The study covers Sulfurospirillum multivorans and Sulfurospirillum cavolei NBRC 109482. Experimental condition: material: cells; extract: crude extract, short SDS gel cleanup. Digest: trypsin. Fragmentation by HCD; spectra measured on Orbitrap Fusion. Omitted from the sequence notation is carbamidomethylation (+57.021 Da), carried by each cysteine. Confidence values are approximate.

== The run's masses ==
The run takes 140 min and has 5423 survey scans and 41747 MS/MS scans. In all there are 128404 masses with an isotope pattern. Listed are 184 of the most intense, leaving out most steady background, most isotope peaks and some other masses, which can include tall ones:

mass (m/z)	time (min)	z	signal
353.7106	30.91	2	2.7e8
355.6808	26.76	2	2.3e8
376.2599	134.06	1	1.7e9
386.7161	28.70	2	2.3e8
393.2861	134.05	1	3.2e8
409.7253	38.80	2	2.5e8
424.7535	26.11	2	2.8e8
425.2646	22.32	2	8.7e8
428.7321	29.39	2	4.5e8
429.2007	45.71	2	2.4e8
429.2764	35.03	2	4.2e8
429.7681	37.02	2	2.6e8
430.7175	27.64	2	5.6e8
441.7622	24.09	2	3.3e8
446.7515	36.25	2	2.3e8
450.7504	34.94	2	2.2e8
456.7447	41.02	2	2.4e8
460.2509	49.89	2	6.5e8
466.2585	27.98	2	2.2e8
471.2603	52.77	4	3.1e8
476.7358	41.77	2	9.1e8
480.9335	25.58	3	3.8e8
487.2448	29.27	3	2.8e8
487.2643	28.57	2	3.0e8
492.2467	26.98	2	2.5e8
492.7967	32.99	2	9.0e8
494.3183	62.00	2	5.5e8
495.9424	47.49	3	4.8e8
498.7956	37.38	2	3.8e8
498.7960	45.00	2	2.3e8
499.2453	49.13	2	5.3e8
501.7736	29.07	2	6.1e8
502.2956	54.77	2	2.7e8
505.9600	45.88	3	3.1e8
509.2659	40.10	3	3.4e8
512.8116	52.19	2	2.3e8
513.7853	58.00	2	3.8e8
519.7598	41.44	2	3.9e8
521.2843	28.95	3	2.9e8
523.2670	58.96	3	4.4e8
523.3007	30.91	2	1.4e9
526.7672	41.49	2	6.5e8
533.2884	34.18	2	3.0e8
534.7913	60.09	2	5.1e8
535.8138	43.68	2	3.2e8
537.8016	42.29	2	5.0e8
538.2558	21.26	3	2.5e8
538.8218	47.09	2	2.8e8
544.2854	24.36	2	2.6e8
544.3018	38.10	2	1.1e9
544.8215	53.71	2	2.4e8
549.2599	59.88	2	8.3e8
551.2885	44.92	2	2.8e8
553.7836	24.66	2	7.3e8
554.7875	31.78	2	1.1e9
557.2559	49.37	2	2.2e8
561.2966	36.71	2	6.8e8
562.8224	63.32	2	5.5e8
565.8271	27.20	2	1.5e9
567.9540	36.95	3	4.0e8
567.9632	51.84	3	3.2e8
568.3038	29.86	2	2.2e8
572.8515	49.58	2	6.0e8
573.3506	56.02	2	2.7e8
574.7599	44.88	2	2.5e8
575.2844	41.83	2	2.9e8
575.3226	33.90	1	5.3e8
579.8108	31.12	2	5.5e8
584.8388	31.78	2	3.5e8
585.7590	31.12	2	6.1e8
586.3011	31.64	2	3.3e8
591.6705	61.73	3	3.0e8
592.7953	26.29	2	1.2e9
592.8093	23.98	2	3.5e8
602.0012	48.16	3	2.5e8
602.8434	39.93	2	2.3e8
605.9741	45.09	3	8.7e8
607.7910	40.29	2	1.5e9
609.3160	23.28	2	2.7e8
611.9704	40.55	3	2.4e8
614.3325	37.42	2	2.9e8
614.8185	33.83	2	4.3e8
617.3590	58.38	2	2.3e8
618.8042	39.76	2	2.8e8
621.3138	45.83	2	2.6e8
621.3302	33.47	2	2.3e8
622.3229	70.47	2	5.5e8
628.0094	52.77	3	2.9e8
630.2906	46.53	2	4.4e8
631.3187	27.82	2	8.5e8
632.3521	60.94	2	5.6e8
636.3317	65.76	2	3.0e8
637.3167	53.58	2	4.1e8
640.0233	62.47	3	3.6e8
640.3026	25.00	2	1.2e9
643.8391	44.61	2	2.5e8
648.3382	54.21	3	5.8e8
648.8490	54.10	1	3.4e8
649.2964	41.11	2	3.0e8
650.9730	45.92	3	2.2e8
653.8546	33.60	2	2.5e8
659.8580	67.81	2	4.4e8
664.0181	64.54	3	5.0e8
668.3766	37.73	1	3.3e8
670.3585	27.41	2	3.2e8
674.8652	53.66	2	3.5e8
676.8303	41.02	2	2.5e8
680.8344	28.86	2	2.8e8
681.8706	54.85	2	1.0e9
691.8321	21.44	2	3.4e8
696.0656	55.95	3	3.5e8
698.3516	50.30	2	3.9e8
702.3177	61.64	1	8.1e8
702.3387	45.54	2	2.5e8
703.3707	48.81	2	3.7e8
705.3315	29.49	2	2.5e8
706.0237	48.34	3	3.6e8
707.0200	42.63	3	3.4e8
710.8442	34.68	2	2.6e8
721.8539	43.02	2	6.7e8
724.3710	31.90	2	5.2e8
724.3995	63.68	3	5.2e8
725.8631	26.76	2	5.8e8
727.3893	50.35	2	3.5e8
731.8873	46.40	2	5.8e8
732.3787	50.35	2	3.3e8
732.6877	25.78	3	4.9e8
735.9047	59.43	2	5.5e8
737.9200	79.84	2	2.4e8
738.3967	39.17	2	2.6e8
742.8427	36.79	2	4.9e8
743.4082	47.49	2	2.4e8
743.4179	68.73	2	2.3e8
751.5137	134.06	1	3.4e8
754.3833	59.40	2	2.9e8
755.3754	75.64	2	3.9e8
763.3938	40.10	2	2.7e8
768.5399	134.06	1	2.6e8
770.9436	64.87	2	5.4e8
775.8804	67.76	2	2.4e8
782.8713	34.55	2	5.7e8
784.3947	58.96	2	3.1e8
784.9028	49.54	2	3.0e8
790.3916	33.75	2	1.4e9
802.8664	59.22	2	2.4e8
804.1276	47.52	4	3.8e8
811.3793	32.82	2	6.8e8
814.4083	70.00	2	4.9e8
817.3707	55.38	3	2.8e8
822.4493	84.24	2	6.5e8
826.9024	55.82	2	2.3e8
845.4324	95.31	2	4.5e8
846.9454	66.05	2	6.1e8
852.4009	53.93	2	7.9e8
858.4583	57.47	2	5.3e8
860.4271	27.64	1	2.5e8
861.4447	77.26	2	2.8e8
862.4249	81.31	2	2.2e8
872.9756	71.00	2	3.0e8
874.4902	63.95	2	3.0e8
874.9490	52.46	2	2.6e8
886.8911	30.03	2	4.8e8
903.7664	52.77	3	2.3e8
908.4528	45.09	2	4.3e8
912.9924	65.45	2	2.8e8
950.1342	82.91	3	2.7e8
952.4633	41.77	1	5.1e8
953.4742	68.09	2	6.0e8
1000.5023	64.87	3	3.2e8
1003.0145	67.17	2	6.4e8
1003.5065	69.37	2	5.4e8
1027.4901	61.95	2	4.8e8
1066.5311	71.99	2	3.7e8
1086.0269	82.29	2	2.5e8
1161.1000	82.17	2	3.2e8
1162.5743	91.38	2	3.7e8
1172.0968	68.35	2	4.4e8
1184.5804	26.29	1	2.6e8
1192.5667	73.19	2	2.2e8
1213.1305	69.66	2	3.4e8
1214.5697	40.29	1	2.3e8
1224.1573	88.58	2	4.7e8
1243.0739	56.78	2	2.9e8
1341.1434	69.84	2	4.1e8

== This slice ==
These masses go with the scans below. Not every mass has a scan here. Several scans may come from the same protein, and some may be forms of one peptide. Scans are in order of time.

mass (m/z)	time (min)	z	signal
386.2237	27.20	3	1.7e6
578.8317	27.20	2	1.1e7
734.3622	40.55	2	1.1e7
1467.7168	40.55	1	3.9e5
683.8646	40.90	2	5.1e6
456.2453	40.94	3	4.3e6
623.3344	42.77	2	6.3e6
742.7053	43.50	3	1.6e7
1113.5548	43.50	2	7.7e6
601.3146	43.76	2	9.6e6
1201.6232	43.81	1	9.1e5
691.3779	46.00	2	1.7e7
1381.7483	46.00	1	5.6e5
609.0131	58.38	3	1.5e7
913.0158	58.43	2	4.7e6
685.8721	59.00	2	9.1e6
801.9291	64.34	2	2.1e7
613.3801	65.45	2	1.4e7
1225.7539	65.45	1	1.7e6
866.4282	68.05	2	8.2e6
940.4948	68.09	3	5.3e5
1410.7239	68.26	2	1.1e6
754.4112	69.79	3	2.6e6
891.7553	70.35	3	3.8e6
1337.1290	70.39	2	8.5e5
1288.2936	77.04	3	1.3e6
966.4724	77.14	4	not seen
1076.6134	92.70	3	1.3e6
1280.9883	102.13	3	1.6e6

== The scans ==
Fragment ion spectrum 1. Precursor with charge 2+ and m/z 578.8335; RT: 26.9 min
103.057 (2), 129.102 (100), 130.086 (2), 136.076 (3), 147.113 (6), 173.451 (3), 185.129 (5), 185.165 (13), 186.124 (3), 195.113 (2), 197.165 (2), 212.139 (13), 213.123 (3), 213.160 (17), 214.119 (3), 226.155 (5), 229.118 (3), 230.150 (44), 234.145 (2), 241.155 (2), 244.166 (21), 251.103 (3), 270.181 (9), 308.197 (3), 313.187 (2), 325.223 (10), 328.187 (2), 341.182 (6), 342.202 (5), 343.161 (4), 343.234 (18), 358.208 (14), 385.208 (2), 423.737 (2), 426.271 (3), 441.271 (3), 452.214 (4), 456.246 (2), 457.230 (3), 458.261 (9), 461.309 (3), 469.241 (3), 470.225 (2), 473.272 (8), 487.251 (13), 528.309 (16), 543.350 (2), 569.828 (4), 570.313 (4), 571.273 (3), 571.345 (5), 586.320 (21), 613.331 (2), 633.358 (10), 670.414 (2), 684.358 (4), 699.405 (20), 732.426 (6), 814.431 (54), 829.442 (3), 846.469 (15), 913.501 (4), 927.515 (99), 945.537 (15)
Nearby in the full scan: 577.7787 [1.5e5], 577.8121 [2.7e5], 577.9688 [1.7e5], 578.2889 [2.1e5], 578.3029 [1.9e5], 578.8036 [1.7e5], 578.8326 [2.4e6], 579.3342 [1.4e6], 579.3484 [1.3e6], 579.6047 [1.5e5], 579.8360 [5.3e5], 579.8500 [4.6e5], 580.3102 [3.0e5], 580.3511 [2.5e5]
Fragment ions:
147.113	y1
244.166	y2
358.208	y3
487.251	y4
586.320	y5
699.405	y6
814.431	y7
927.515	y8
528.309	y9++
230.150	b2
343.234	b3
458.261	b4
571.345	b5
670.414	b6
913.501	b8
129.102	y1-H2O
130.086	y1-NH3
226.155	y2-H2O
341.182	y3-NH3
469.241	y4-H2O
470.225	y4-NH3
212.139	b2-H2O
213.123	b2-NH3
325.223	b3-H2O
543.350	a5
569.828	p-H2O++
229.118	internal-LD
328.187	internal-DIV
342.202	internal-LDI
343.161	internal-VEN
441.271	internal-LDIV
456.246	internal-IVEN
457.230	internal-DIVE
Sequence: TKLDIVENPK, very high
Likely also present: VLVNVGDKVSK, charge 2, m/z 579.35; its peaks: b2 213.160, y2 234.145, b4 426.271, y4 461.309, y6 633.358, y7 732.426, y8 846.469, y9 945.537

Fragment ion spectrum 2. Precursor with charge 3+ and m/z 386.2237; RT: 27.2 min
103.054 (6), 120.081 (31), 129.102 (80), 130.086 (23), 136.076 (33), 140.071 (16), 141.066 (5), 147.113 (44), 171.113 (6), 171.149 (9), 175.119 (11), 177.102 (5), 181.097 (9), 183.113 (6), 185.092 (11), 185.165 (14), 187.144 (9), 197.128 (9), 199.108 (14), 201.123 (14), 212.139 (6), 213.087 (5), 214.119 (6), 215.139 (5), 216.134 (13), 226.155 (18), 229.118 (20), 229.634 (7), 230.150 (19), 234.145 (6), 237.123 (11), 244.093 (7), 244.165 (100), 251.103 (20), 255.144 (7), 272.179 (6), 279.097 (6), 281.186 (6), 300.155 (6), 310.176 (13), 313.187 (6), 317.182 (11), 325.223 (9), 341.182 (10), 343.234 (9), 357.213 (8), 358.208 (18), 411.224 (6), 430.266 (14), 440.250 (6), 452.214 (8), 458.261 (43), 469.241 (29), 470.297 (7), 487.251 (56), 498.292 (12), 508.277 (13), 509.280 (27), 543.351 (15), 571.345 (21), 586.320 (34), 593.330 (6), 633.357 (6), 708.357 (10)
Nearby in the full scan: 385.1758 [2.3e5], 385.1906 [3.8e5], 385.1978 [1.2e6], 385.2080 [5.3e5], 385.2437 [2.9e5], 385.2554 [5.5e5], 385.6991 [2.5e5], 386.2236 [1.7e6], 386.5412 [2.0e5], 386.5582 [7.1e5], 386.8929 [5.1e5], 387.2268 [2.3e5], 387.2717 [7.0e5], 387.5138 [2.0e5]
Same neutral mass as scan 1, in a different charge state and at about the same time. Recurring here: that scan's b3, b4, b5, y1, y2, y3, y4 and y5.
Fragment ions:
147.113	y1
244.165	y2
358.208	y3
487.251	y4
586.320	y5
230.150	b2
343.234	b3
458.261	b4
229.634	b4++
571.345	b5
129.102	y1-H2O
130.086	y1-NH3
226.155	y2-H2O
341.182	y3-NH3
469.241	y4-H2O
212.139	b2-H2O
325.223	b3-H2O
440.250	b4-H2O
430.266	a4
543.351	a5
201.123	internal-LD-CO
229.118	internal-LD
244.093	internal-EN
357.213	internal-KLD
470.297	internal-KLDI
Sequence: TKLDIVENPK, very high

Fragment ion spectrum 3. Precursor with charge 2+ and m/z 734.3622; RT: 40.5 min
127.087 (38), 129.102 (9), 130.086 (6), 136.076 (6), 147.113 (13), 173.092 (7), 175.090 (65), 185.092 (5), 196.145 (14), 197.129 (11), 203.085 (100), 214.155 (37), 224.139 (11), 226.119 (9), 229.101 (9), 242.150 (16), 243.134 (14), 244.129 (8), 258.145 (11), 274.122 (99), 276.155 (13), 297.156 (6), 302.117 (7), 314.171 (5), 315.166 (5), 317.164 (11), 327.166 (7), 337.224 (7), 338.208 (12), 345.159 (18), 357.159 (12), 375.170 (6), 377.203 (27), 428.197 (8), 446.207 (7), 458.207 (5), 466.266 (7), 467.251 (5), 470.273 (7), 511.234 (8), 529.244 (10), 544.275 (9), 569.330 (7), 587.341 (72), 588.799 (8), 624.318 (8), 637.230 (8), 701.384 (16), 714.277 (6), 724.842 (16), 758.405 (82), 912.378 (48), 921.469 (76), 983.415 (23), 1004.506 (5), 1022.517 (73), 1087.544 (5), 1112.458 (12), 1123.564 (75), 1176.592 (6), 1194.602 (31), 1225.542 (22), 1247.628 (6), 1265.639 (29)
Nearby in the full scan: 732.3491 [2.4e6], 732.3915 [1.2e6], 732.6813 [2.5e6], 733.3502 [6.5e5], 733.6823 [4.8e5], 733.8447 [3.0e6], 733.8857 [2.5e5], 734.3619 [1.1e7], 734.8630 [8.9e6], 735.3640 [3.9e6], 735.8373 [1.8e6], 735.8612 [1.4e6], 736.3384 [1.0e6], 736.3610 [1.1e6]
Fragment ions:
147.113	y1
276.155	y2
377.203	y3
587.341	y5
701.384	y6
758.405	y7
921.469	y8
1022.517	y9
1123.564	y10
1194.602	y11
1265.639	y12
203.085	b2
274.122	b3
345.159	b4
446.207	b5
129.102	y1-H2O
130.086	y1-NH3
258.145	y2-H2O
569.330	y5-H2O
1004.506	y9-H2O
1176.592	y11-H2O
588.799	y11-H2O++
1247.628	y12-H2O
624.318	y12-H2O++
428.197	b5-H2O
529.244	b6-H2O
175.090	a2
317.164	a4
173.092	internal-AT
226.119	internal-AAT-H2O
244.129	internal-AAT
375.170	internal-MAAT
136.076	imm Y
Sequence: AMAATTYGNPLTEK, very high

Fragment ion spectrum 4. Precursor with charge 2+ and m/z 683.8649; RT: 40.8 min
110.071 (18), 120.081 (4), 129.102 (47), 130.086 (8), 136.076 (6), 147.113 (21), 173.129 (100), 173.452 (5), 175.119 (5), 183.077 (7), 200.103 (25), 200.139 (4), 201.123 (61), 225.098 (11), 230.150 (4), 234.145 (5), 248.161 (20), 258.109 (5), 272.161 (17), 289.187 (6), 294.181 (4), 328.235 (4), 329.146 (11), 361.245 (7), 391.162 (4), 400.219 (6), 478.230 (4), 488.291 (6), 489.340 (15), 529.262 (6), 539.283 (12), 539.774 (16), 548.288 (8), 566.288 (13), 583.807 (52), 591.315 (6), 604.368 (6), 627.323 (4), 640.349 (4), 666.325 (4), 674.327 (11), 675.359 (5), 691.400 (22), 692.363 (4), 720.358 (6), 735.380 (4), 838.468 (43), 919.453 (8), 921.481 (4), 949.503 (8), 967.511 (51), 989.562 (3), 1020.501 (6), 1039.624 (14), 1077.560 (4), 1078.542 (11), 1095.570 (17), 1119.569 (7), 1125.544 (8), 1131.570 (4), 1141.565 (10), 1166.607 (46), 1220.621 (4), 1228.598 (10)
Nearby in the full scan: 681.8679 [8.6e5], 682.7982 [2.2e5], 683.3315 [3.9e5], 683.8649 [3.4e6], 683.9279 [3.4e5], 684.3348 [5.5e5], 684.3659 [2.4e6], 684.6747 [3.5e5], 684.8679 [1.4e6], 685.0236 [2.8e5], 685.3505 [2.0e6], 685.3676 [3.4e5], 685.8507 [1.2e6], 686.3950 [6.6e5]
Fragment ions:
147.113	y1
248.161	y2
361.245	y3
489.340	y4
604.368	y5
691.400	y6
838.468	y7
967.511	y8
1095.570	y9
548.288	y9++
1166.607	y10
583.807	y10++
640.349	y11++
201.123	b2
272.161	b3
400.219	b4
529.262	b5
1119.569	b10
1220.621	b11
129.102	y1-H2O
130.086	y1-NH3
230.150	y2-H2O
949.503	y8-H2O
1077.560	y9-H2O
1078.542	y9-NH3
539.283	y9-H2O++
539.774	y9-NH3++
173.129	a2
200.103	internal-AQ
258.109	internal-QE
329.146	internal-AQE
478.230	internal-FSDK
120.081	imm F
Sequence: SIAQEFSDKITK, very high

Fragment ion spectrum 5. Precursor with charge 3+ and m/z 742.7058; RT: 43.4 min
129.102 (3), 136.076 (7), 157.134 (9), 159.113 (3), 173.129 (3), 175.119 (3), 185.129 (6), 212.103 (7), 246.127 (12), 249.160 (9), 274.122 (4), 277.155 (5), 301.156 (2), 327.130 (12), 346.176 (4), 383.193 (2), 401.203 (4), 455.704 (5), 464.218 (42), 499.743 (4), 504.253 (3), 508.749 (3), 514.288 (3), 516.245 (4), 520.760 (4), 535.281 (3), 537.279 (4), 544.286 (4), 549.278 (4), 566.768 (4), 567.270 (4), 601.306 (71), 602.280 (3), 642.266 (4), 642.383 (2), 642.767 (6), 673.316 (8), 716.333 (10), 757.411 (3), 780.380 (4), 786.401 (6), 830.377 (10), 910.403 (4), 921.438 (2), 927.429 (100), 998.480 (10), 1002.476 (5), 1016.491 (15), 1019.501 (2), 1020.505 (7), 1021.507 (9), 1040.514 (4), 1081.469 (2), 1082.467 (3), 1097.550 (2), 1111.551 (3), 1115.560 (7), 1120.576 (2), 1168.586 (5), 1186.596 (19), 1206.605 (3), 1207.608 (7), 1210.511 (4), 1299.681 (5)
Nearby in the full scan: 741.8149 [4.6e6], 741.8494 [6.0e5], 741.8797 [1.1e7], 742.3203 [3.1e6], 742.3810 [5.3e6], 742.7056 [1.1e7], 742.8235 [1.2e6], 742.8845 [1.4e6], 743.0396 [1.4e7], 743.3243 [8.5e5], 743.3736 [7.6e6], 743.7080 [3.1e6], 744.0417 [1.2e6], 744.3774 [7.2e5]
Fragment ions:
175.119	y1
504.253	y5
601.306	y6
301.156	y6++
716.333	y7
830.377	y8
927.429	y9
464.218	y9++
1040.514	y10
520.760	y10++
1111.551	y11
185.129	b2
401.203	b4
514.288	b5
642.383	b6
757.411	b7
1016.491	b10
508.749	b10++
1115.560	b11
1186.596	b12
1299.681	b13
910.403	y9-NH3
455.704	y9-NH3++
383.193	b4-H2O
998.480	b10-H2O
499.743	b10-H2O++
1097.550	b11-H2O
549.278	b11-H2O++
1168.586	b12-H2O
157.134	a2
212.103	internal-PN
327.130	internal-PND
Sequence: ALSELKDGDSVAIPNDPSNAGR, very high

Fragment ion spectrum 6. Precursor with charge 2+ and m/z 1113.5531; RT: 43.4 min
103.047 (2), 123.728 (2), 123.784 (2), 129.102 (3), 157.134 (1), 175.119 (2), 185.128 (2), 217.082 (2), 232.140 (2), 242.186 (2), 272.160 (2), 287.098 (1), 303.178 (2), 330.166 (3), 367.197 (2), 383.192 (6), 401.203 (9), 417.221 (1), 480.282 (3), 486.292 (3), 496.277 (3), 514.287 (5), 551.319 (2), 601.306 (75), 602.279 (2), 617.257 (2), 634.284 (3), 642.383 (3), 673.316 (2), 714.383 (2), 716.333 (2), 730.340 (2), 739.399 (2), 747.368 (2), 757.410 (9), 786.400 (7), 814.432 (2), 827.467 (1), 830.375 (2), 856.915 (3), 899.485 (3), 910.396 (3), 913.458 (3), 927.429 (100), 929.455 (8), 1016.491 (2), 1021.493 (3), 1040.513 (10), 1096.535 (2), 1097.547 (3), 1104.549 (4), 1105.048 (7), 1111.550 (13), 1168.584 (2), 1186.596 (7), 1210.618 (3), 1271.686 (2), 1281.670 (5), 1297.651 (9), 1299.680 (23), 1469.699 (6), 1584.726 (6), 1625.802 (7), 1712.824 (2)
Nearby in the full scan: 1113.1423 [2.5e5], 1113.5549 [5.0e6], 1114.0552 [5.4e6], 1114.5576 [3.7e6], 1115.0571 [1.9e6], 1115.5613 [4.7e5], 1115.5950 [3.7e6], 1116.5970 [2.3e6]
The same neutral mass as scan 5, at another charge and at about the same time. Shared peaks include that scan's b13, y1, y6, y7, y8, y9, y10 and y11.
Fragment ions:
175.119	y1
232.140	y2
303.178	y3
417.221	y4
601.306	y6
716.333	y7
830.375	y8
927.429	y9
1040.513	y10
1111.550	y11
1210.618	y12
1297.651	y13
1469.699	y15
1584.726	y16
1712.824	y17
856.915	y17++
913.458	y18++
1021.493	y20++
185.128	b2
272.160	b3
401.203	b4
514.287	b5
642.383	b6
757.410	b7
814.432	b8
929.455	b9
1016.491	b10
1186.596	b12
1299.680	b13
1625.802	b16
910.396	y9-NH3
383.192	b4-H2O
496.277	b5-H2O
739.399	b7-H2O
1097.547	b11-H2O
1168.584	b12-H2O
1281.670	b13-H2O
157.134	a2
486.292	a5
1271.686	a13
1104.549	p-H2O++
1105.048	p-NH3++
217.082	internal-SE
242.186	internal-LK
330.166	internal-LSE
Sequence: ALSELKDGDSVAIPNDPSNAGR, very high

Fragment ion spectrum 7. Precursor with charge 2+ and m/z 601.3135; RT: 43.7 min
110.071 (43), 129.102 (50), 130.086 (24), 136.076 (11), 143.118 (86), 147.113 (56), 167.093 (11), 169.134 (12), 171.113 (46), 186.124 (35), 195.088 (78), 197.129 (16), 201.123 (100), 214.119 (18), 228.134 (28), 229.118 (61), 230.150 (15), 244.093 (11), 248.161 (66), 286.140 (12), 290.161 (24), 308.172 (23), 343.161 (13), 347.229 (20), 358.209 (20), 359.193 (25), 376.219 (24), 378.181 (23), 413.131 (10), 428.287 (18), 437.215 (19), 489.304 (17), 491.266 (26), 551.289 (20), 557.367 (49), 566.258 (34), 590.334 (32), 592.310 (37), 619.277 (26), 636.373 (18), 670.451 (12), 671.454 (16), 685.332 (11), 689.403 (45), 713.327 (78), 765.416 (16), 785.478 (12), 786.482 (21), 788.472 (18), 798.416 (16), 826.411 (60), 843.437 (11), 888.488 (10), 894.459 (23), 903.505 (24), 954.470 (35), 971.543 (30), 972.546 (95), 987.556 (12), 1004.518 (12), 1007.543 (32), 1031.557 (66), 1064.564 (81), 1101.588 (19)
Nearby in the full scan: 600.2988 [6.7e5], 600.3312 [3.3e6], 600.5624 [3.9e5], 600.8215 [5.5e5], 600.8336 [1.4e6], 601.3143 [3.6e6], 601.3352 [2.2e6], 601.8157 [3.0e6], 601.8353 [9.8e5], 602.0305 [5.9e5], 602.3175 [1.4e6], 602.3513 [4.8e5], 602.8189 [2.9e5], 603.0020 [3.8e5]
Fragment ions:
147.113	y1
248.161	y2
376.219	y3
489.304	y4
636.373	y5
765.416	y6
894.459	y7
1007.543	y8
1064.564	y9
195.088	b2
308.172	b3
437.215	b4
566.258	b5
713.327	b6
826.411	b7
954.470	b8
129.102	y1-H2O
130.086	y1-NH3
230.150	y2-H2O
358.209	y3-H2O
359.193	y3-NH3
290.161	b3-H2O
167.093	a2
685.332	a6
798.416	a7
592.310	p-H2O++
110.071	imm H
Sequence: HGLEEFLQTK, very high
Likely also present: AVGADVVVLCAK, charge 2, m/z 601.33; its peaks: b2 171.113, b3 228.134, y3 378.181, y4 491.266, y5 590.334, y6 689.403, y7 788.472, y10 1031.557

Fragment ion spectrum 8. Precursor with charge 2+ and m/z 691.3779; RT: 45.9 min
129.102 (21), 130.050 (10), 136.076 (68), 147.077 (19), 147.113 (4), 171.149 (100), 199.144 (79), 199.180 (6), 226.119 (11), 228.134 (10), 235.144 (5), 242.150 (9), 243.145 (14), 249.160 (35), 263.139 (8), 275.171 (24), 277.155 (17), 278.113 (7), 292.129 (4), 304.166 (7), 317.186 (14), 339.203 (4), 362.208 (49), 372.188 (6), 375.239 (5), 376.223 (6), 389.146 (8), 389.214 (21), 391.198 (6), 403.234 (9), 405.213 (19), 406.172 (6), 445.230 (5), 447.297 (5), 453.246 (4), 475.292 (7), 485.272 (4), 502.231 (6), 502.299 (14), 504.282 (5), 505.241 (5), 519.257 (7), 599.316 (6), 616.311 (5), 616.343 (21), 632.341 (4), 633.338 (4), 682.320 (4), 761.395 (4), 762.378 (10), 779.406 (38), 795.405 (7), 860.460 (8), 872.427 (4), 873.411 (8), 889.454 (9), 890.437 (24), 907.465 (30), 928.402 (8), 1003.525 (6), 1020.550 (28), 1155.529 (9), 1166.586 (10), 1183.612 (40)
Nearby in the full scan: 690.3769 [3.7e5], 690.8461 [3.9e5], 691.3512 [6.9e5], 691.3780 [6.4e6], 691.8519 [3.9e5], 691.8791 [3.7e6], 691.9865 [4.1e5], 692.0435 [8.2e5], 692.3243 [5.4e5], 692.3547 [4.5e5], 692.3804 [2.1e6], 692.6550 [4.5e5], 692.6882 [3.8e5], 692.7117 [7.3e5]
Fragment ions:
147.077	y1
275.171	y2
389.214	y3
502.299	y4
616.343	y5
779.406	y6
907.465	y7
1020.550	y8
1183.612	y9
199.144	b2
362.208	b3
475.292	b4
130.050	y1-NH3
372.188	y3-NH3
485.272	y4-NH3
599.316	y5-NH3
762.378	y6-NH3
890.437	y7-NH3
1003.525	y8-NH3
1166.586	y9-NH3
171.149	a2
447.297	a4
228.134	internal-NL
235.144	internal-VY-CO
242.150	internal-LQ
243.145	internal-NK
249.160	internal-YL-CO
263.139	internal-VY
277.155	internal-YL
278.113	internal-YN
292.129	internal-QY
376.223	internal-VYL
391.198	internal-YNL
405.213	internal-YLQ
406.172	internal-QYN
504.282	internal-VYLQ
505.241	internal-YNLN
519.257	internal-LQYN
136.076	imm Y
Sequence: VVYLQYNLNKQ, very high

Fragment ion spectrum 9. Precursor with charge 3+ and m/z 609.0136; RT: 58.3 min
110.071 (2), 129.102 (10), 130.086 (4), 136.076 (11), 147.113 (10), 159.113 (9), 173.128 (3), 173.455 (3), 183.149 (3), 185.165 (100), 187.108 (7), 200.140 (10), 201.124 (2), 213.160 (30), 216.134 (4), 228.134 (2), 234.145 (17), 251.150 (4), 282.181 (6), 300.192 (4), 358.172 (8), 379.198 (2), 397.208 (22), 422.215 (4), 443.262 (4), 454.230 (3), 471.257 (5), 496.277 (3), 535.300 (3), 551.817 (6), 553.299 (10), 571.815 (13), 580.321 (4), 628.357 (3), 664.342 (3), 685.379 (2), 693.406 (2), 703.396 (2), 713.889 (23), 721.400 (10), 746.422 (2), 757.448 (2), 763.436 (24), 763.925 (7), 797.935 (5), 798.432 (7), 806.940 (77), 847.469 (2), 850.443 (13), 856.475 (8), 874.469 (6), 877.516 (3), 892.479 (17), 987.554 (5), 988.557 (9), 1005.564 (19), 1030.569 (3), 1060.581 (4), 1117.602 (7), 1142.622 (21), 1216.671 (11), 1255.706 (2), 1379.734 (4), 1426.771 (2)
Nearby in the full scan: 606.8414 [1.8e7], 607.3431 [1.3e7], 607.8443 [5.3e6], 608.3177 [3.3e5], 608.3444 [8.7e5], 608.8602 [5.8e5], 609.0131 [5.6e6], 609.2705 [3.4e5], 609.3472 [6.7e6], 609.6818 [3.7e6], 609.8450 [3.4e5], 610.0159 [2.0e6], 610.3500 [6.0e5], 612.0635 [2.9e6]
Fragment ions:
147.113	y1
234.145	y2
397.208	y3
496.277	y4
553.299	y5
763.436	y7
892.479	y8
1005.564	y9
1142.622	y10
571.815	y10++
1255.706	y11
628.357	y11++
685.379	y12++
1426.771	y13
713.889	y13++
806.940	y15++
856.475	y16++
213.160	b2
300.192	b3
129.102	y1-H2O
130.086	y1-NH3
216.134	y2-H2O
379.198	y3-H2O
874.469	y8-H2O
987.554	y9-H2O
797.935	y15-H2O++
798.432	y15-NH3++
847.469	y16-H2O++
282.181	b3-H2O
185.165	a2
159.113	internal-VS-CO
187.108	internal-VS
200.140	internal-NI-CO
228.134	internal-NI
251.150	internal-IH
358.172	internal-SVGN
422.215	internal-GNIH
110.071	imm H
136.076	imm Y
Sequence: LVSVGNIHIEPIGVYSK, very high

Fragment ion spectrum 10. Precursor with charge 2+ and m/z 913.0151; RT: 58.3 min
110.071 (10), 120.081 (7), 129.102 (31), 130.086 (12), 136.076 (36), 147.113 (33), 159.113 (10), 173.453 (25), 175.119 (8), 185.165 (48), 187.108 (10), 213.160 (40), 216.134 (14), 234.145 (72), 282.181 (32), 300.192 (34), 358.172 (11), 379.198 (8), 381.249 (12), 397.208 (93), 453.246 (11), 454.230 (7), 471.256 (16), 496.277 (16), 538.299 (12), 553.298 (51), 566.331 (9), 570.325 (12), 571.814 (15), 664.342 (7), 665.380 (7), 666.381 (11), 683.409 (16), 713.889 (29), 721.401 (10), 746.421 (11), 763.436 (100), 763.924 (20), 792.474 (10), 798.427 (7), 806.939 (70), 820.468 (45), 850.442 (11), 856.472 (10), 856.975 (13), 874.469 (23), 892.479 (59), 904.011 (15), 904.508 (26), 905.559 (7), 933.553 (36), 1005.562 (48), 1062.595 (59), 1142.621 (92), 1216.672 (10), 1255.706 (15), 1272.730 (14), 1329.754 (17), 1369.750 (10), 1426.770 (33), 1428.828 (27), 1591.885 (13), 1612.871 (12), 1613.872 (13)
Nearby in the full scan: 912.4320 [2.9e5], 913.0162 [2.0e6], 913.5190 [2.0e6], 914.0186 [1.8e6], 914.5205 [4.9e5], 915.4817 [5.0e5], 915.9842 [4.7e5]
The same neutral mass as scan 9, in a different charge state and at about the same time. The peaks in common include scan 9's y9, y10, y10++, y11, y13, y13++, y15++ and y16++.
Fragment ions:
147.113	y1
234.145	y2
397.208	y3
496.277	y4
553.298	y5
666.381	y6
763.436	y7
892.479	y8
1005.562	y9
1142.621	y10
571.814	y10++
1255.706	y11
1369.750	y12
1426.770	y13
713.889	y13++
1612.871	y15
806.939	y15++
856.472	y16++
213.160	b2
300.192	b3
570.325	b6
683.409	b7
820.468	b8
933.553	b9
1062.595	b10
1272.730	b12
1329.754	b13
665.380	b13++
1428.828	b14
1591.885	b15
129.102	y1-H2O
130.086	y1-NH3
216.134	y2-H2O
379.198	y3-H2O
874.469	y8-H2O
798.427	y15-NH3++
282.181	b3-H2O
381.249	b4-H2O
185.165	a2
792.474	a8
905.559	a9
904.011	p-H2O++
904.508	p-NH3++
159.113	internal-VS-CO
187.108	internal-VS
358.172	internal-SVGN
110.071	imm H
136.076	imm Y
856.975	y16++ isotope
1613.872	y15 isotope
Sequence: LVSVGNIHIEPIGVYSK, very high

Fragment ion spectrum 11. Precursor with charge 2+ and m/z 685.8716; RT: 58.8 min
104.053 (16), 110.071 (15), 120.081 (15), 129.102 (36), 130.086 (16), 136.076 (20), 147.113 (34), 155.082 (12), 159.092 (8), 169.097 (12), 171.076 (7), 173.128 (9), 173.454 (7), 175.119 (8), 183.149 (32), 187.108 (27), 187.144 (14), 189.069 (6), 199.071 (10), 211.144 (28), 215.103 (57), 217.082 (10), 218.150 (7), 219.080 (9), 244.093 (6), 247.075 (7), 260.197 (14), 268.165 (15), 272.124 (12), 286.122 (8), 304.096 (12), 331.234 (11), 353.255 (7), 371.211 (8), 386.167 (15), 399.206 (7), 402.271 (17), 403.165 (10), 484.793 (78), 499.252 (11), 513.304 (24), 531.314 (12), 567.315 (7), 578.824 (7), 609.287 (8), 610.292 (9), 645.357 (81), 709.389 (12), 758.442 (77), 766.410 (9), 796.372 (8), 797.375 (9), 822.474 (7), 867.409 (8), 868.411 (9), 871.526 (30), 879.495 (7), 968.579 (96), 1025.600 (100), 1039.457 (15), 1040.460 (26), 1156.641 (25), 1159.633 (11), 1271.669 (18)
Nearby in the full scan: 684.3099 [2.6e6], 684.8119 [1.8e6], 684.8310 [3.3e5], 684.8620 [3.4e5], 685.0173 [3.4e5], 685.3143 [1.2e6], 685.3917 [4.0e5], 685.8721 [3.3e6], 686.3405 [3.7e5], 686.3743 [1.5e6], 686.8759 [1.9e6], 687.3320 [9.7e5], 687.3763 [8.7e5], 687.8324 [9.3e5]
Fragment ions:
147.113	y1
260.197	y2
331.234	y3
402.271	y4
531.314	y5
645.357	y6
758.442	y7
871.526	y8
968.579	y9
484.793	y9++
1025.600	y10
513.304	y10++
1156.641	y11
578.824	y11++
1271.669	y12
215.103	b2
403.165	b4
129.102	y1-H2O
130.086	y1-NH3
371.211	y7-NH3++
187.108	a2
155.082	internal-GP
183.149	internal-PL-CO
189.069	internal-MG
211.144	internal-PL
219.080	internal-DM-CO
244.093	internal-NE
247.075	internal-DM
268.165	internal-GPL
272.124	internal-EAA
286.122	internal-MGP
304.096	internal-DMG
386.167	internal-NEAA
399.206	internal-MGPL
567.315	internal-PLINE
104.053	imm M
Sequence: VDMGPLINEAAIK, very high

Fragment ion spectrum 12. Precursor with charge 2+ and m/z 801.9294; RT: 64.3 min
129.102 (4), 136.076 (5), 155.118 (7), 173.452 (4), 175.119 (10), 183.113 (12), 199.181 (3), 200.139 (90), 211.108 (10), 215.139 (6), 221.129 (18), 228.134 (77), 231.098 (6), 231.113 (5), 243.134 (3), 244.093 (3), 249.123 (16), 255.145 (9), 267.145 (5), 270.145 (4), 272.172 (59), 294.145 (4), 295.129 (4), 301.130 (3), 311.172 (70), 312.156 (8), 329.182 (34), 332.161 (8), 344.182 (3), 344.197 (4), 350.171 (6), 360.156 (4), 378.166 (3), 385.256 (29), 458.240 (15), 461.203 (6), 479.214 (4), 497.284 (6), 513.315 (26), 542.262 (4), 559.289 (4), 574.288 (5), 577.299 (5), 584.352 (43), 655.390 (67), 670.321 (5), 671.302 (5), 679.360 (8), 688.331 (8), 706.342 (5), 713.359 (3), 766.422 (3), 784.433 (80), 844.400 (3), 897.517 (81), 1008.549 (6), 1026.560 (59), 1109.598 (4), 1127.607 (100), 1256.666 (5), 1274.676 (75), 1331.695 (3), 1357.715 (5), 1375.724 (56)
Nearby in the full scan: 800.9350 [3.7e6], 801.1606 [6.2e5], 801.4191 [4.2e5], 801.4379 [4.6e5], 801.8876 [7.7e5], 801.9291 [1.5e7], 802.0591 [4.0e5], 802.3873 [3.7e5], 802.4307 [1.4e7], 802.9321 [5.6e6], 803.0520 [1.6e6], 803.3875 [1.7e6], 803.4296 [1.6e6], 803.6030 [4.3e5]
Fragment ions:
175.119	y1
272.172	y2
385.256	y3
513.315	y4
584.352	y5
655.390	y6
784.433	y7
897.517	y8
1026.560	y9
1127.607	y10
1274.676	y11
1375.724	y12
228.134	b2
329.182	b3
577.299	b5
706.342	b6
1331.695	b12
255.145	y2-NH3
766.422	y7-H2O
1008.549	y9-H2O
1109.598	y10-H2O
1256.666	y11-H2O
1357.715	y12-H2O
679.360	y12-H2O++
211.108	b2-NH3
311.172	b3-H2O
312.156	b3-NH3
458.240	b4-H2O
559.289	b5-H2O
688.331	b6-H2O
200.139	a2
215.139	internal-LT
221.129	internal-TF-CO
231.098	internal-TE
231.113	internal-TF-H2O
243.134	internal-EL
249.123	internal-TF
332.161	internal-TFT-H2O
344.182	internal-TEL
350.171	internal-TFT
360.156	internal-FTE-H2O
378.166	internal-FTE
479.214	internal-TFTE
Sequence: NLTFTELEAAQLPR, very high

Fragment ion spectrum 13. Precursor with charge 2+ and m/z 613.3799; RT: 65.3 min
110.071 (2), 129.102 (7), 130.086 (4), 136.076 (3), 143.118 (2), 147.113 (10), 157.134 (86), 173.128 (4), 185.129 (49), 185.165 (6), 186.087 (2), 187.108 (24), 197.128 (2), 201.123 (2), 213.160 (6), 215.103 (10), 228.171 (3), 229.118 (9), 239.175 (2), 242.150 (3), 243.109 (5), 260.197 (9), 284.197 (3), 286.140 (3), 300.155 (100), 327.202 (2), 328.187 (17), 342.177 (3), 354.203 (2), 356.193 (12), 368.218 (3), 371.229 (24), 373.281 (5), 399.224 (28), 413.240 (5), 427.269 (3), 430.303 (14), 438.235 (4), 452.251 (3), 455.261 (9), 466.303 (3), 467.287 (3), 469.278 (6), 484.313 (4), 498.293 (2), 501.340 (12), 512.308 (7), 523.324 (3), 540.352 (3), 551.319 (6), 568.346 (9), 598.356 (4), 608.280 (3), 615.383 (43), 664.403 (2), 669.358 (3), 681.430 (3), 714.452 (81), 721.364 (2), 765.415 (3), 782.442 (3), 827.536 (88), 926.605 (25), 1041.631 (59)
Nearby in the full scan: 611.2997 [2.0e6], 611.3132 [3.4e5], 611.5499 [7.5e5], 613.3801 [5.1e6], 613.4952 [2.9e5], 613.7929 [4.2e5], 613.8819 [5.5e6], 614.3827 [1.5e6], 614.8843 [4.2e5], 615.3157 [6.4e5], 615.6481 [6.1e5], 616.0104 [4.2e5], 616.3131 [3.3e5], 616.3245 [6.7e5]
Fragment ions:
147.113	y1
260.197	y2
373.281	y3
430.303	y4
501.340	y5
615.383	y6
714.452	y7
827.536	y8
926.605	y9
1041.631	y10
185.129	b2
300.155	b3
399.224	b4
512.308	b5
129.102	y1-H2O
130.086	y1-NH3
484.313	y5-NH3
598.356	y6-NH3
157.134	a2
371.229	a4
185.165	internal-VL-CO
186.087	internal-NA
187.108	internal-DV-CO
201.123	internal-LD-CO
213.160	internal-VL
215.103	internal-DV
229.118	internal-LD
242.150	internal-AGL
243.109	internal-NAG
284.197	internal-GLI
327.202	internal-LVN
328.187	internal-LDV
342.177	internal-VNAG
356.193	internal-NAGL
Sequence: ALDVLVNAGLIK, very high

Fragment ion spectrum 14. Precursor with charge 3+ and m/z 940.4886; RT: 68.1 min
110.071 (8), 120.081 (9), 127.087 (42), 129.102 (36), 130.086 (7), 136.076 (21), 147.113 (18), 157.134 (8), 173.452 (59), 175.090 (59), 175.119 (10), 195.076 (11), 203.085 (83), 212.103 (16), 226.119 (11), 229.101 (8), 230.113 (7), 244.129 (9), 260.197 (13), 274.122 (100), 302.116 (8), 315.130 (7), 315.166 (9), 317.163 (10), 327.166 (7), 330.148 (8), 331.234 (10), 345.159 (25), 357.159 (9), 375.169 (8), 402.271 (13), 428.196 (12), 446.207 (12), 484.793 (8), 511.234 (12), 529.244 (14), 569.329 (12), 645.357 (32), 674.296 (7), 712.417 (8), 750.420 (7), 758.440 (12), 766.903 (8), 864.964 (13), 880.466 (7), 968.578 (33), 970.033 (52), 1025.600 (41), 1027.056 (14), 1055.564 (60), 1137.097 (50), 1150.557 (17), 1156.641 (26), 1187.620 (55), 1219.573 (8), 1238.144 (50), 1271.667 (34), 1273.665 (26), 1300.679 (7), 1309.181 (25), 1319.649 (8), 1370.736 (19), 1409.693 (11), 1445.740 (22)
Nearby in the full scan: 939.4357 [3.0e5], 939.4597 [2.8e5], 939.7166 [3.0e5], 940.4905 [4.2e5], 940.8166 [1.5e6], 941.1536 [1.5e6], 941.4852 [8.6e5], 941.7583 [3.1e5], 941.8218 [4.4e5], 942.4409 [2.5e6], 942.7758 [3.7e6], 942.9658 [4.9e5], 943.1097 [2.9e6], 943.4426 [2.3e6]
Relative to scan 3, this peptide measures about 1351.73 Da heavier. Shared peaks include that scan's b2, b3, b4, b5 and y1.
Fragment ions:
147.113	y1
260.197	y2
331.234	y3
402.271	y4
645.357	y6
758.440	y7
968.578	y9
484.793	y9++
1025.600	y10
1156.641	y11
1271.667	y12
1370.736	y13
864.964	y16++
970.033	y18++
1027.056	y19++
1055.564	y20++
1137.097	y21++
1187.620	y22++
1238.144	y23++
1273.665	y24++
1309.181	y25++
203.085	b2
274.122	b3
345.159	b4
446.207	b5
129.102	y1-H2O
130.086	y1-NH3
1300.679	y25-NH3++
428.196	b5-H2O
529.244	b6-H2O
175.090	a2
317.163	a4
212.103	internal-NP
226.119	internal-AAT-H2O
244.129	internal-AAT
315.130	internal-NEA
375.169	internal-MAAT
569.329	internal-PLTEK
136.076	imm Y
Sequence: AMAATTYGNPLTEKVDMGPLINEAAIK, high

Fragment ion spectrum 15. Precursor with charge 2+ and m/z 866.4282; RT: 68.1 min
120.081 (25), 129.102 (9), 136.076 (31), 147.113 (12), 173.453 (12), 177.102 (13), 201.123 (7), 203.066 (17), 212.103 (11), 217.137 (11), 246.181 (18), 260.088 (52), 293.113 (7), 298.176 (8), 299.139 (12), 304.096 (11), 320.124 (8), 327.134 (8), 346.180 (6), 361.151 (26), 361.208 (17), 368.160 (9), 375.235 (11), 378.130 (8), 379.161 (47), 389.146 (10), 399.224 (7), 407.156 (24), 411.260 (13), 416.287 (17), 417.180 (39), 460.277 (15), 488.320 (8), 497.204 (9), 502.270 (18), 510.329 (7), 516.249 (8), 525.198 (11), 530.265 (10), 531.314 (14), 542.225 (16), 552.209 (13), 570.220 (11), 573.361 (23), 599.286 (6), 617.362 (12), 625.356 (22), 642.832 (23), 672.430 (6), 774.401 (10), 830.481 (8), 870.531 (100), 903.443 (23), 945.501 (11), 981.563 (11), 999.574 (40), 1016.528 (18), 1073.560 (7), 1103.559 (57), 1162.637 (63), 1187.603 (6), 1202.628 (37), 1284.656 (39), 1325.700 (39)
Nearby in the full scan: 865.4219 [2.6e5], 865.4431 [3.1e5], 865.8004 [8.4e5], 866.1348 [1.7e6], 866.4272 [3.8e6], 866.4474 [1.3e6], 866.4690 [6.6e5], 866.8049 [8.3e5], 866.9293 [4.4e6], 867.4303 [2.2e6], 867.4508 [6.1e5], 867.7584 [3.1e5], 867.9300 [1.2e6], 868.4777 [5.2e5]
Fragment ions:
147.113	y1
246.181	y2
361.208	y3
460.277	y4
573.361	y5
672.430	y6
870.531	y8
999.574	y9
1162.637	y10
1325.700	y11
203.066	b2
260.088	b3
407.156	b4
570.220	b5
129.102	y1-H2O
981.563	y9-H2O
389.146	b4-H2O
552.209	b5-H2O
379.161	a4
542.225	a5
201.123	internal-TV
293.113	internal-YE
298.176	internal-PTV
299.139	internal-YY-CO
320.124	internal-DGF
327.134	internal-YY
368.160	internal-GFY
411.260	internal-PTVL
510.329	internal-PTVLV
625.356	internal-PTVLVD
120.081	imm F
136.076	imm Y
Sequence: SDGFYYEPTVLVDVK, very high

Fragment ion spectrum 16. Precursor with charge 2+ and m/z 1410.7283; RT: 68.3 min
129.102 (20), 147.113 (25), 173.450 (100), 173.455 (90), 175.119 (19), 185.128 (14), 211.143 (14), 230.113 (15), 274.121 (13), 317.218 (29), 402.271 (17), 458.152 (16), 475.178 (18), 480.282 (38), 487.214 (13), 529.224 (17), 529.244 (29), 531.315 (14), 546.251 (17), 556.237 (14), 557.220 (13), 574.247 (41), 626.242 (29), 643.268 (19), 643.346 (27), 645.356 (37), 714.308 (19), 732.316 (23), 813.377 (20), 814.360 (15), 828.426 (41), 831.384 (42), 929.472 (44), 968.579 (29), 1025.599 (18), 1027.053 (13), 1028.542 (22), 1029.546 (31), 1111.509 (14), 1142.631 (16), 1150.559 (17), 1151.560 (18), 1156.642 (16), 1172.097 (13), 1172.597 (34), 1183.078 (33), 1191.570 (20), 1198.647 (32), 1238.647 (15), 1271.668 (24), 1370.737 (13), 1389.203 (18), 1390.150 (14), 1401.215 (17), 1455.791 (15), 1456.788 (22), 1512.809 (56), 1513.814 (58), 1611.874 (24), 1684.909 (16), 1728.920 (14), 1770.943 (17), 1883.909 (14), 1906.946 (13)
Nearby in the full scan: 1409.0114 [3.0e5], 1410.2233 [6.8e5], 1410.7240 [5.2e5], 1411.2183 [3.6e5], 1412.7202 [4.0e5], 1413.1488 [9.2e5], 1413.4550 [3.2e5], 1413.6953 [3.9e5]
Fragment ions:
147.113	y1
402.271	y4
531.315	y5
645.356	y6
968.579	y9
1025.599	y10
1156.642	y11
1271.668	y12
1370.737	y13
1728.920	y16
1027.053	y19++
274.121	b3
129.102	y1-H2O
529.244	b6-H2O
1401.215	p-H2O++
Sequence: AMAATTYGNPLTEKVDMGPLINEAAIK isolated at M+1, high

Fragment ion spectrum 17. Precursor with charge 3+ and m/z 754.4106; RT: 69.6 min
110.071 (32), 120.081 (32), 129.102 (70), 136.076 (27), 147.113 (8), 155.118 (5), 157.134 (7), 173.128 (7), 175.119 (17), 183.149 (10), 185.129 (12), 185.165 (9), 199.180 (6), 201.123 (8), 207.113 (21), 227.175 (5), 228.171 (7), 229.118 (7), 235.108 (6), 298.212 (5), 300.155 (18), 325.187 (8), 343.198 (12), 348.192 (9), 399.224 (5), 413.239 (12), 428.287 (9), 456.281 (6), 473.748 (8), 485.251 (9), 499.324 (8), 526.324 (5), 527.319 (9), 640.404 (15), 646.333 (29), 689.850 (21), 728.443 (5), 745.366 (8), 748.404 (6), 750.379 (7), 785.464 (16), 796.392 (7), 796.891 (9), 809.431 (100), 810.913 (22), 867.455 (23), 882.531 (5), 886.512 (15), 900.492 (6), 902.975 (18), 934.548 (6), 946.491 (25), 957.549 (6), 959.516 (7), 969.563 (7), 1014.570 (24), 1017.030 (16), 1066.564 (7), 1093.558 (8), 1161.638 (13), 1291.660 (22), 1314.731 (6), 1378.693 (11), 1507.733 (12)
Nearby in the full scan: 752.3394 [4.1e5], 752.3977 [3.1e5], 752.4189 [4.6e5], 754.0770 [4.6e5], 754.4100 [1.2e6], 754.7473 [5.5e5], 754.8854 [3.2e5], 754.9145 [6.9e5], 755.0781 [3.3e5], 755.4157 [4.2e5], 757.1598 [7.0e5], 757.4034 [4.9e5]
Fragment ions: none made
Sequence: not identified
Seems to contain ions of: KVDLALIESPTFHPNIFYR, charge 3, m/z 754.08; its peaks: y1 175.119, b2 228.171, b3 343.198, b4 456.281, y3 485.251, b5 527.319, b6 640.404, y6 809.431, b8 882.531, y7 946.491, b9 969.563, y8 1093.558, y10 1291.660, b12 1314.731, y11 1378.693, y12 1507.733

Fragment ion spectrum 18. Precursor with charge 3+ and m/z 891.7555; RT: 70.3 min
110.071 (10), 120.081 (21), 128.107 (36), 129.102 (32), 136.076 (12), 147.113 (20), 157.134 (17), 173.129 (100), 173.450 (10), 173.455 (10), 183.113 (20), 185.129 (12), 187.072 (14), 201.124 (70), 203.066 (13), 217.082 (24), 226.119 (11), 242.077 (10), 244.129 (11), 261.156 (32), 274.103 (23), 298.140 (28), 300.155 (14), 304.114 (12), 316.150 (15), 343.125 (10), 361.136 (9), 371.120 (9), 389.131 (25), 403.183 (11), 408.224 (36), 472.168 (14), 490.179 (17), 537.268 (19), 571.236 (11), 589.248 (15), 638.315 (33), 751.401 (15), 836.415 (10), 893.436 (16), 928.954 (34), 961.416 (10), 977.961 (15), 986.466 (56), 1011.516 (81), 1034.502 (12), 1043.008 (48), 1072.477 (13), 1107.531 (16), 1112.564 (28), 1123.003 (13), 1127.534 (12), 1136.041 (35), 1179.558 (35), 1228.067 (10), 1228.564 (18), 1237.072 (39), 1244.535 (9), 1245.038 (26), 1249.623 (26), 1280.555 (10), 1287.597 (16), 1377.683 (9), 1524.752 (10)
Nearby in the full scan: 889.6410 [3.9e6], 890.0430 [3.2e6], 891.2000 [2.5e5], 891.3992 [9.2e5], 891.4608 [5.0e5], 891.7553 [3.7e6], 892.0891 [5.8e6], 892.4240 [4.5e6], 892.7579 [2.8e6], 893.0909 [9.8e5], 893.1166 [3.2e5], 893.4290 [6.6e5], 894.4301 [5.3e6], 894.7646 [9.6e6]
Fragment ions:
147.113	y1
261.156	y2
408.224	y3
537.268	y4
638.315	y5
751.401	y6
1011.516	y8
1112.564	y9
1249.623	y10
1377.683	y11
1524.752	y12
836.415	y13++
893.436	y14++
928.954	y15++
986.466	y16++
1043.008	y17++
1107.531	y18++
1136.041	y19++
1179.558	y20++
1237.072	y21++
1287.597	y22++
201.124	b2
316.150	b3
403.183	b4
589.248	b6
129.102	y1-H2O
244.129	y2-NH3
977.961	y16-NH3++
1034.502	y17-NH3++
1127.534	y19-NH3++
1228.067	y21-H2O++
1228.564	y21-NH3++
183.113	b2-H2O
298.140	b3-H2O
571.236	b6-H2O
173.129	a2
187.072	internal-GE
203.066	internal-DS
217.082	internal-TD
274.103	internal-SGE
300.155	internal-GEI
304.114	internal-TDS
361.136	internal-TDSG
389.131	internal-DSGE
110.071	imm H
120.081	imm F
136.076	imm Y
Sequence: VTDSGEIDANFFQHTPYLTEFNK, very high

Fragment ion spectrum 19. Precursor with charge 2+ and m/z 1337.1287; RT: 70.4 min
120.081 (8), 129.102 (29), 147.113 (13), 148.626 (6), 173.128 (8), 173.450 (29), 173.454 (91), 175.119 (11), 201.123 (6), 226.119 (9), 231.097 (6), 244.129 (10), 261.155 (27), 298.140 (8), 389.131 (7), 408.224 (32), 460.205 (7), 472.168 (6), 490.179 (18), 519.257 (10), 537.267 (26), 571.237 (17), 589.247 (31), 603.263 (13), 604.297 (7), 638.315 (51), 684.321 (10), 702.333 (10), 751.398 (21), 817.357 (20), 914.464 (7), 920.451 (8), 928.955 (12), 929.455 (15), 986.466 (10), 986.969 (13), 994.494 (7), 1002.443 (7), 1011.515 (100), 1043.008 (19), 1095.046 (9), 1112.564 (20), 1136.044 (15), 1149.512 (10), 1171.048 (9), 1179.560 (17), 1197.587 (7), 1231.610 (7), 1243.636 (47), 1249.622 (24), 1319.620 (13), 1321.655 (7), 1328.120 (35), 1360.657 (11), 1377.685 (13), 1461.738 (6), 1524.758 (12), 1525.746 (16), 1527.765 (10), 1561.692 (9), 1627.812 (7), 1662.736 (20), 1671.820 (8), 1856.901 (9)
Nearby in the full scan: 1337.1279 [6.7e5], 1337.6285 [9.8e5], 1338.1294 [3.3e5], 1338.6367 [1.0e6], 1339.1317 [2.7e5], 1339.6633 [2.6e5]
Same neutral mass as scan 18, in a different charge state and at about the same time. Shared peaks include that scan's y10, y11, y12, y15++, y16++, y17++, y19++ and y20++.
Fragment ions:
147.113	y1
261.155	y2
408.224	y3
537.267	y4
638.315	y5
751.398	y6
914.464	y7
1011.515	y8
1112.564	y9
1249.622	y10
1377.685	y11
1524.758	y12
1671.820	y13
1856.901	y15
928.955	y15++
986.466	y16++
1043.008	y17++
1136.044	y19++
1179.560	y20++
201.123	b2
460.205	b5
589.247	b6
702.333	b7
817.357	b8
1002.443	b10
1149.512	b11
1561.692	b14
1662.736	b15
129.102	y1-H2O
244.129	y2-NH3
519.257	y4-H2O
994.494	y8-NH3
1231.610	y10-H2O
1360.657	y11-NH3
1171.048	y20-NH3++
298.140	b3-H2O
571.237	b6-H2O
684.321	b7-H2O
173.128	a2
1328.120	p-H2O++
231.097	internal-TE
389.131	internal-DSGE
604.297	internal-PYLTE
120.081	imm F
929.455	y15++ isotope
986.969	y16++ isotope
Sequence: VTDSGEIDANFFQHTPYLTEFNK, very high

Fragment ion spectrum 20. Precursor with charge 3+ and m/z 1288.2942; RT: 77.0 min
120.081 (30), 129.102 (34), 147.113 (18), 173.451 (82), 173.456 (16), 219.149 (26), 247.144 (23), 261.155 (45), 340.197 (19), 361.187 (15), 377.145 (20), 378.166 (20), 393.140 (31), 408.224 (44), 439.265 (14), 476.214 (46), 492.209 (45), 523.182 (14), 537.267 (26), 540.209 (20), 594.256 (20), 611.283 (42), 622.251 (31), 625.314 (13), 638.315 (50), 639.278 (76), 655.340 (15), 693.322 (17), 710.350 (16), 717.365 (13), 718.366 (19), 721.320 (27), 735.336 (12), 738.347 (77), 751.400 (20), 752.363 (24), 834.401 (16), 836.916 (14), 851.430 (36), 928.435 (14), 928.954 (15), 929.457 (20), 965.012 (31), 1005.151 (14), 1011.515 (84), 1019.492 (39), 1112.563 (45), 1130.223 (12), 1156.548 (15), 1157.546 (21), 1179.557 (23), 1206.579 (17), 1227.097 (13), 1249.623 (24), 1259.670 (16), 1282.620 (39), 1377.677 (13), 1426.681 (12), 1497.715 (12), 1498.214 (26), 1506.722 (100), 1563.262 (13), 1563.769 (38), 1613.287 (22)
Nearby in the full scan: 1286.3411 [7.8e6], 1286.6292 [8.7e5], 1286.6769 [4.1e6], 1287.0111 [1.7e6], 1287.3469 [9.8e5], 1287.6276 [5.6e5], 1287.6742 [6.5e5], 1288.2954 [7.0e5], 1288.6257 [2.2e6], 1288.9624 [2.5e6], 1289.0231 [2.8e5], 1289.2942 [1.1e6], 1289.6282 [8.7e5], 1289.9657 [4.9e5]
Compared with scan 18, this peptide measures about 1189.62 Da heavier. Shared peaks include scan 18's y5, y6, y8, y9, y10, y11, y15++ and y20++.
Fragment ions:
147.113	y1
261.155	y2
408.224	y3
537.267	y4
638.315	y5
751.400	y6
1011.515	y8
1112.563	y9
1249.623	y10
625.314	y10++
1377.677	y11
928.954	y15++
1179.557	y20++
1506.722	y26++
1563.262	y27++
247.144	b2
361.187	b3
476.214	b4
639.278	b5
738.347	b6
851.430	b7
1426.681	b25++
1613.287	b28++
129.102	y1-H2O
1497.715	y26-H2O++
1498.214	y26-NH3++
622.251	b5-NH3
721.320	b6-NH3
834.401	b7-NH3
219.149	a2
611.283	a5
710.350	a6
1282.620	p-NH3+++
340.197	internal-PNK
377.145	internal-FND
378.166	internal-DYV
393.140	internal-NDY
439.265	internal-PNKV
492.209	internal-NDYV
540.209	internal-FNDY
655.340	internal-PNKVTD
120.081	imm F
929.457	y15++ isotope
1563.769	y27++ isotope
Sequence: VFNDYVIPNKVTDSGEIDANFFQHTPYLTEFNK, very high

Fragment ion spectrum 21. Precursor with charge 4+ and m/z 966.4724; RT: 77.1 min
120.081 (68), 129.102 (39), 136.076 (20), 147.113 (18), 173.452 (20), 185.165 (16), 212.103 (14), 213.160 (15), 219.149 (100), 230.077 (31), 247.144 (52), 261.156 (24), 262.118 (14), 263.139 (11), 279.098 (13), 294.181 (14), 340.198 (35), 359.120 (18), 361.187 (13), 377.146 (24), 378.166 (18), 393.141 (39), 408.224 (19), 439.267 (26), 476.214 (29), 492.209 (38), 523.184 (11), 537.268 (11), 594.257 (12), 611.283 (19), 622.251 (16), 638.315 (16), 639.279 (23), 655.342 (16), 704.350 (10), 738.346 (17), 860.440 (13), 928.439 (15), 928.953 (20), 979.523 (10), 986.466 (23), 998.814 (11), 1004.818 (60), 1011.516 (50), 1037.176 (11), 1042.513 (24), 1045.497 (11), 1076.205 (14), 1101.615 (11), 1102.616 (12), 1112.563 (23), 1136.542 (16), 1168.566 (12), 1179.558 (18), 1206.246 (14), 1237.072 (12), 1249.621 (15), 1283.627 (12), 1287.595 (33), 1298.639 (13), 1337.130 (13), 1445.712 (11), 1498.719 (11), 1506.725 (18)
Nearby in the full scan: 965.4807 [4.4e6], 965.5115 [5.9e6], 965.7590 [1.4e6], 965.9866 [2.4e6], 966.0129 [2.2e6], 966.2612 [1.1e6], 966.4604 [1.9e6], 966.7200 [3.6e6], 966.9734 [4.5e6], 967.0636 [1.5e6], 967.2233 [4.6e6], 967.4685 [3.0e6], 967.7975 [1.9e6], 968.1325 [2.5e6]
The same neutral mass as scan 20, at another charge and at about the same time. The peaks in common include that scan's y4, y5, y8, y9, y10, y15++, y20++ and y26++.
Fragment ions:
147.113	y1
261.156	y2
408.224	y3
537.268	y4
638.315	y5
1011.516	y8
1112.563	y9
1249.621	y10
928.953	y15++
986.466	y16++
1179.558	y20++
1237.072	y21++
1287.595	y22++
1337.130	y23++
1506.725	y26++
1004.818	y26+++
1042.513	y27+++
1206.246	y31+++
247.144	b2
361.187	b3
476.214	b4
639.279	b5
738.346	b6
129.102	y1-H2O
622.251	b5-NH3
1045.497	b9-NH3
219.149	a2
611.283	a5
185.165	internal-VI-CO
212.103	internal-PN
213.160	internal-VI
230.077	internal-ND
262.118	internal-FN
263.139	internal-YV
279.098	internal-DY
340.198	internal-PNK
377.146	internal-FND
378.166	internal-DYV
393.141	internal-NDY
439.267	internal-PNKV
492.209	internal-NDYV
655.342	internal-PNKVTD
120.081	imm F
136.076	imm Y
Sequence: VFNDYVIPNKVTDSGEIDANFFQHTPYLTEFNK, very high

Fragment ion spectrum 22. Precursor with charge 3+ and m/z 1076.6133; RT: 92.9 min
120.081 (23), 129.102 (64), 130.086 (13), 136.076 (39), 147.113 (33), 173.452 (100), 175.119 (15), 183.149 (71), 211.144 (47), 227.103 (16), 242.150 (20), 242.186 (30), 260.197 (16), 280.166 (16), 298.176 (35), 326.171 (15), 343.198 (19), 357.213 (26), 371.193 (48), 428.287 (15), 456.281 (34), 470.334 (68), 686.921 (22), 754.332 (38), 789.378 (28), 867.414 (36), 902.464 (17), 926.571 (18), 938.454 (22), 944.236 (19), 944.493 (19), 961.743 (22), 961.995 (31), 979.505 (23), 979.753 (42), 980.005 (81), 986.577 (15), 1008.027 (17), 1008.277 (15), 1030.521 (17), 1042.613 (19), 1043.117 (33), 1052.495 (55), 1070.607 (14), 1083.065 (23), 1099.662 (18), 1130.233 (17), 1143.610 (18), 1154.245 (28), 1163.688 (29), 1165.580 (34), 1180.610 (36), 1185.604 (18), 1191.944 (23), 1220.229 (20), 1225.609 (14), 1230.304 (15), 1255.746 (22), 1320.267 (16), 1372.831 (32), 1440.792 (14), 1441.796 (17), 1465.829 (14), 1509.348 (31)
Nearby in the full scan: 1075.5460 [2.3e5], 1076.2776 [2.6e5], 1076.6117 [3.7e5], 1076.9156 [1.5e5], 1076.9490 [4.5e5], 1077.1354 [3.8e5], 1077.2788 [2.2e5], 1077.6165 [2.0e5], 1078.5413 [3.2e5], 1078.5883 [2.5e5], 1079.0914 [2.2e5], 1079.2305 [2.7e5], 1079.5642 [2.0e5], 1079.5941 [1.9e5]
Fragment ions: none made
Sequence: no confident match

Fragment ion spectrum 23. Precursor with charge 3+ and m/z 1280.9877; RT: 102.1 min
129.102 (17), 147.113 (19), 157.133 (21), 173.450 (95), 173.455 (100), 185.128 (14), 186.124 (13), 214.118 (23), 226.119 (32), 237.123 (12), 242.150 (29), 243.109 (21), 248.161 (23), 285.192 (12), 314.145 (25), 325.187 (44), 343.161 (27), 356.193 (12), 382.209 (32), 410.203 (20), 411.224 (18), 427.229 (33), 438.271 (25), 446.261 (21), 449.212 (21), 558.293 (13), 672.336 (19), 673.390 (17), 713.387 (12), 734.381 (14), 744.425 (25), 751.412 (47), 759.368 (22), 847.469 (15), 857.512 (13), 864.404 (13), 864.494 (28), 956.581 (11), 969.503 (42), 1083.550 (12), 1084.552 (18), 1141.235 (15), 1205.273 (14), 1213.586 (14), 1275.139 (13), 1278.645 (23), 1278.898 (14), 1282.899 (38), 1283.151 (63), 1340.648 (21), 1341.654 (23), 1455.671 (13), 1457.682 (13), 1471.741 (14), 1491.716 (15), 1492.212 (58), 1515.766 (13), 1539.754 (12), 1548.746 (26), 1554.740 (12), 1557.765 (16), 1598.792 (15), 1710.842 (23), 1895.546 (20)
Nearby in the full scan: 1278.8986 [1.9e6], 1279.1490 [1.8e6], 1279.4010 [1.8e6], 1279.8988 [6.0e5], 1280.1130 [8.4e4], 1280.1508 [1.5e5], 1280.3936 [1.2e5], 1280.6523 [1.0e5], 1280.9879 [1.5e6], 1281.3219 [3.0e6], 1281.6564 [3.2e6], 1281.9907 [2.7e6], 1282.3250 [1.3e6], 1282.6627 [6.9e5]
Fragment ions: none made
Sequence: no reliable match

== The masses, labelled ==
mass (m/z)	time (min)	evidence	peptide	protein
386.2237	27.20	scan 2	TKLDIVENPK	Lipoprotein (A0AA86DX92)
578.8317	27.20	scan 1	TKLDIVENPK	Lipoprotein (A0AA86DX92)
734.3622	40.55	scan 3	AMAATTYGNPLTEK	aldA
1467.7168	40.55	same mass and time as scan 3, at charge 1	AMAATTYGNPLTEK	aldA
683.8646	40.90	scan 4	SIAQEFSDKITK	aldA
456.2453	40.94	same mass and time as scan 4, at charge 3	SIAQEFSDKITK	aldA
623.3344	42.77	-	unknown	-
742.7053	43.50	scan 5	ALSELKDGDSVAIPNDPSNAGR	Lipoprotein (A0AA86DX92)
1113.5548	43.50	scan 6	ALSELKDGDSVAIPNDPSNAGR	Lipoprotein (A0AA86DX92)
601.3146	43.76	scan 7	HGLEEFLQTK	aldA
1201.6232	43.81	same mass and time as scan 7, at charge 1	HGLEEFLQTK	aldA
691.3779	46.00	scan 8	VVYLQYNLNKQ	aldA
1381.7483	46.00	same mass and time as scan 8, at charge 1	VVYLQYNLNKQ	aldA
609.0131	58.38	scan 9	LVSVGNIHIEPIGVYSK	Lipoprotein (A0AA86DX92)
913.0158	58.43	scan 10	LVSVGNIHIEPIGVYSK	Lipoprotein (A0AA86DX92)
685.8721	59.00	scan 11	VDMGPLINEAAIK	aldA
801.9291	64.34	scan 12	NLTFTELEAAQLPR	Lipoprotein (A0AA86DX92)
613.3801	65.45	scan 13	ALDVLVNAGLIK	Lipoprotein (A0AA86DX92)
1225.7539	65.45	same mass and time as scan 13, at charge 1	ALDVLVNAGLIK	Lipoprotein (A0AA86DX92)
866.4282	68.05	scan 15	SDGFYYEPTVLVDVK	aldA
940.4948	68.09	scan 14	AMAATTYGNPLTEKVDMGPLINEAAIK	aldA
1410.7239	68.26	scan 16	AMAATTYGNPLTEKVDMGPLINEAAIK isolated at M+1	aldA
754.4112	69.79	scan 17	unknown	-
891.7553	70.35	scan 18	VTDSGEIDANFFQHTPYLTEFNK	Lipoprotein (A0AA86DX92)
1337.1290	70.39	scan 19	VTDSGEIDANFFQHTPYLTEFNK	Lipoprotein (A0AA86DX92)
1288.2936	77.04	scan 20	VFNDYVIPNKVTDSGEIDANFFQHTPYLTEFNK	Lipoprotein (A0AA86DX92)
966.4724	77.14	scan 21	VFNDYVIPNKVTDSGEIDANFFQHTPYLTEFNK	Lipoprotein (A0AA86DX92)
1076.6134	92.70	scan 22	unknown	-
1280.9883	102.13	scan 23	unknown	-

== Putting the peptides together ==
- Scans 1, 2, 5, 6, 9, 10, 12, 13, 18, 19, 20 and 21: 7 peptides of Lipoprotein (SMUL_0492, A0AA86DX92). These scans cover residues 71-103, 109-125, 129-162 and 170-193 of its 273 residues.
- Scans 3, 4, 7, 8, 11, 14, 15 and 16: 7 peptides of Lactaldehyde dehydrogenase (aldA, A0AA86ALK8). These scans cover residues 306-344, 370-384 and 474-494 of its 494 residues.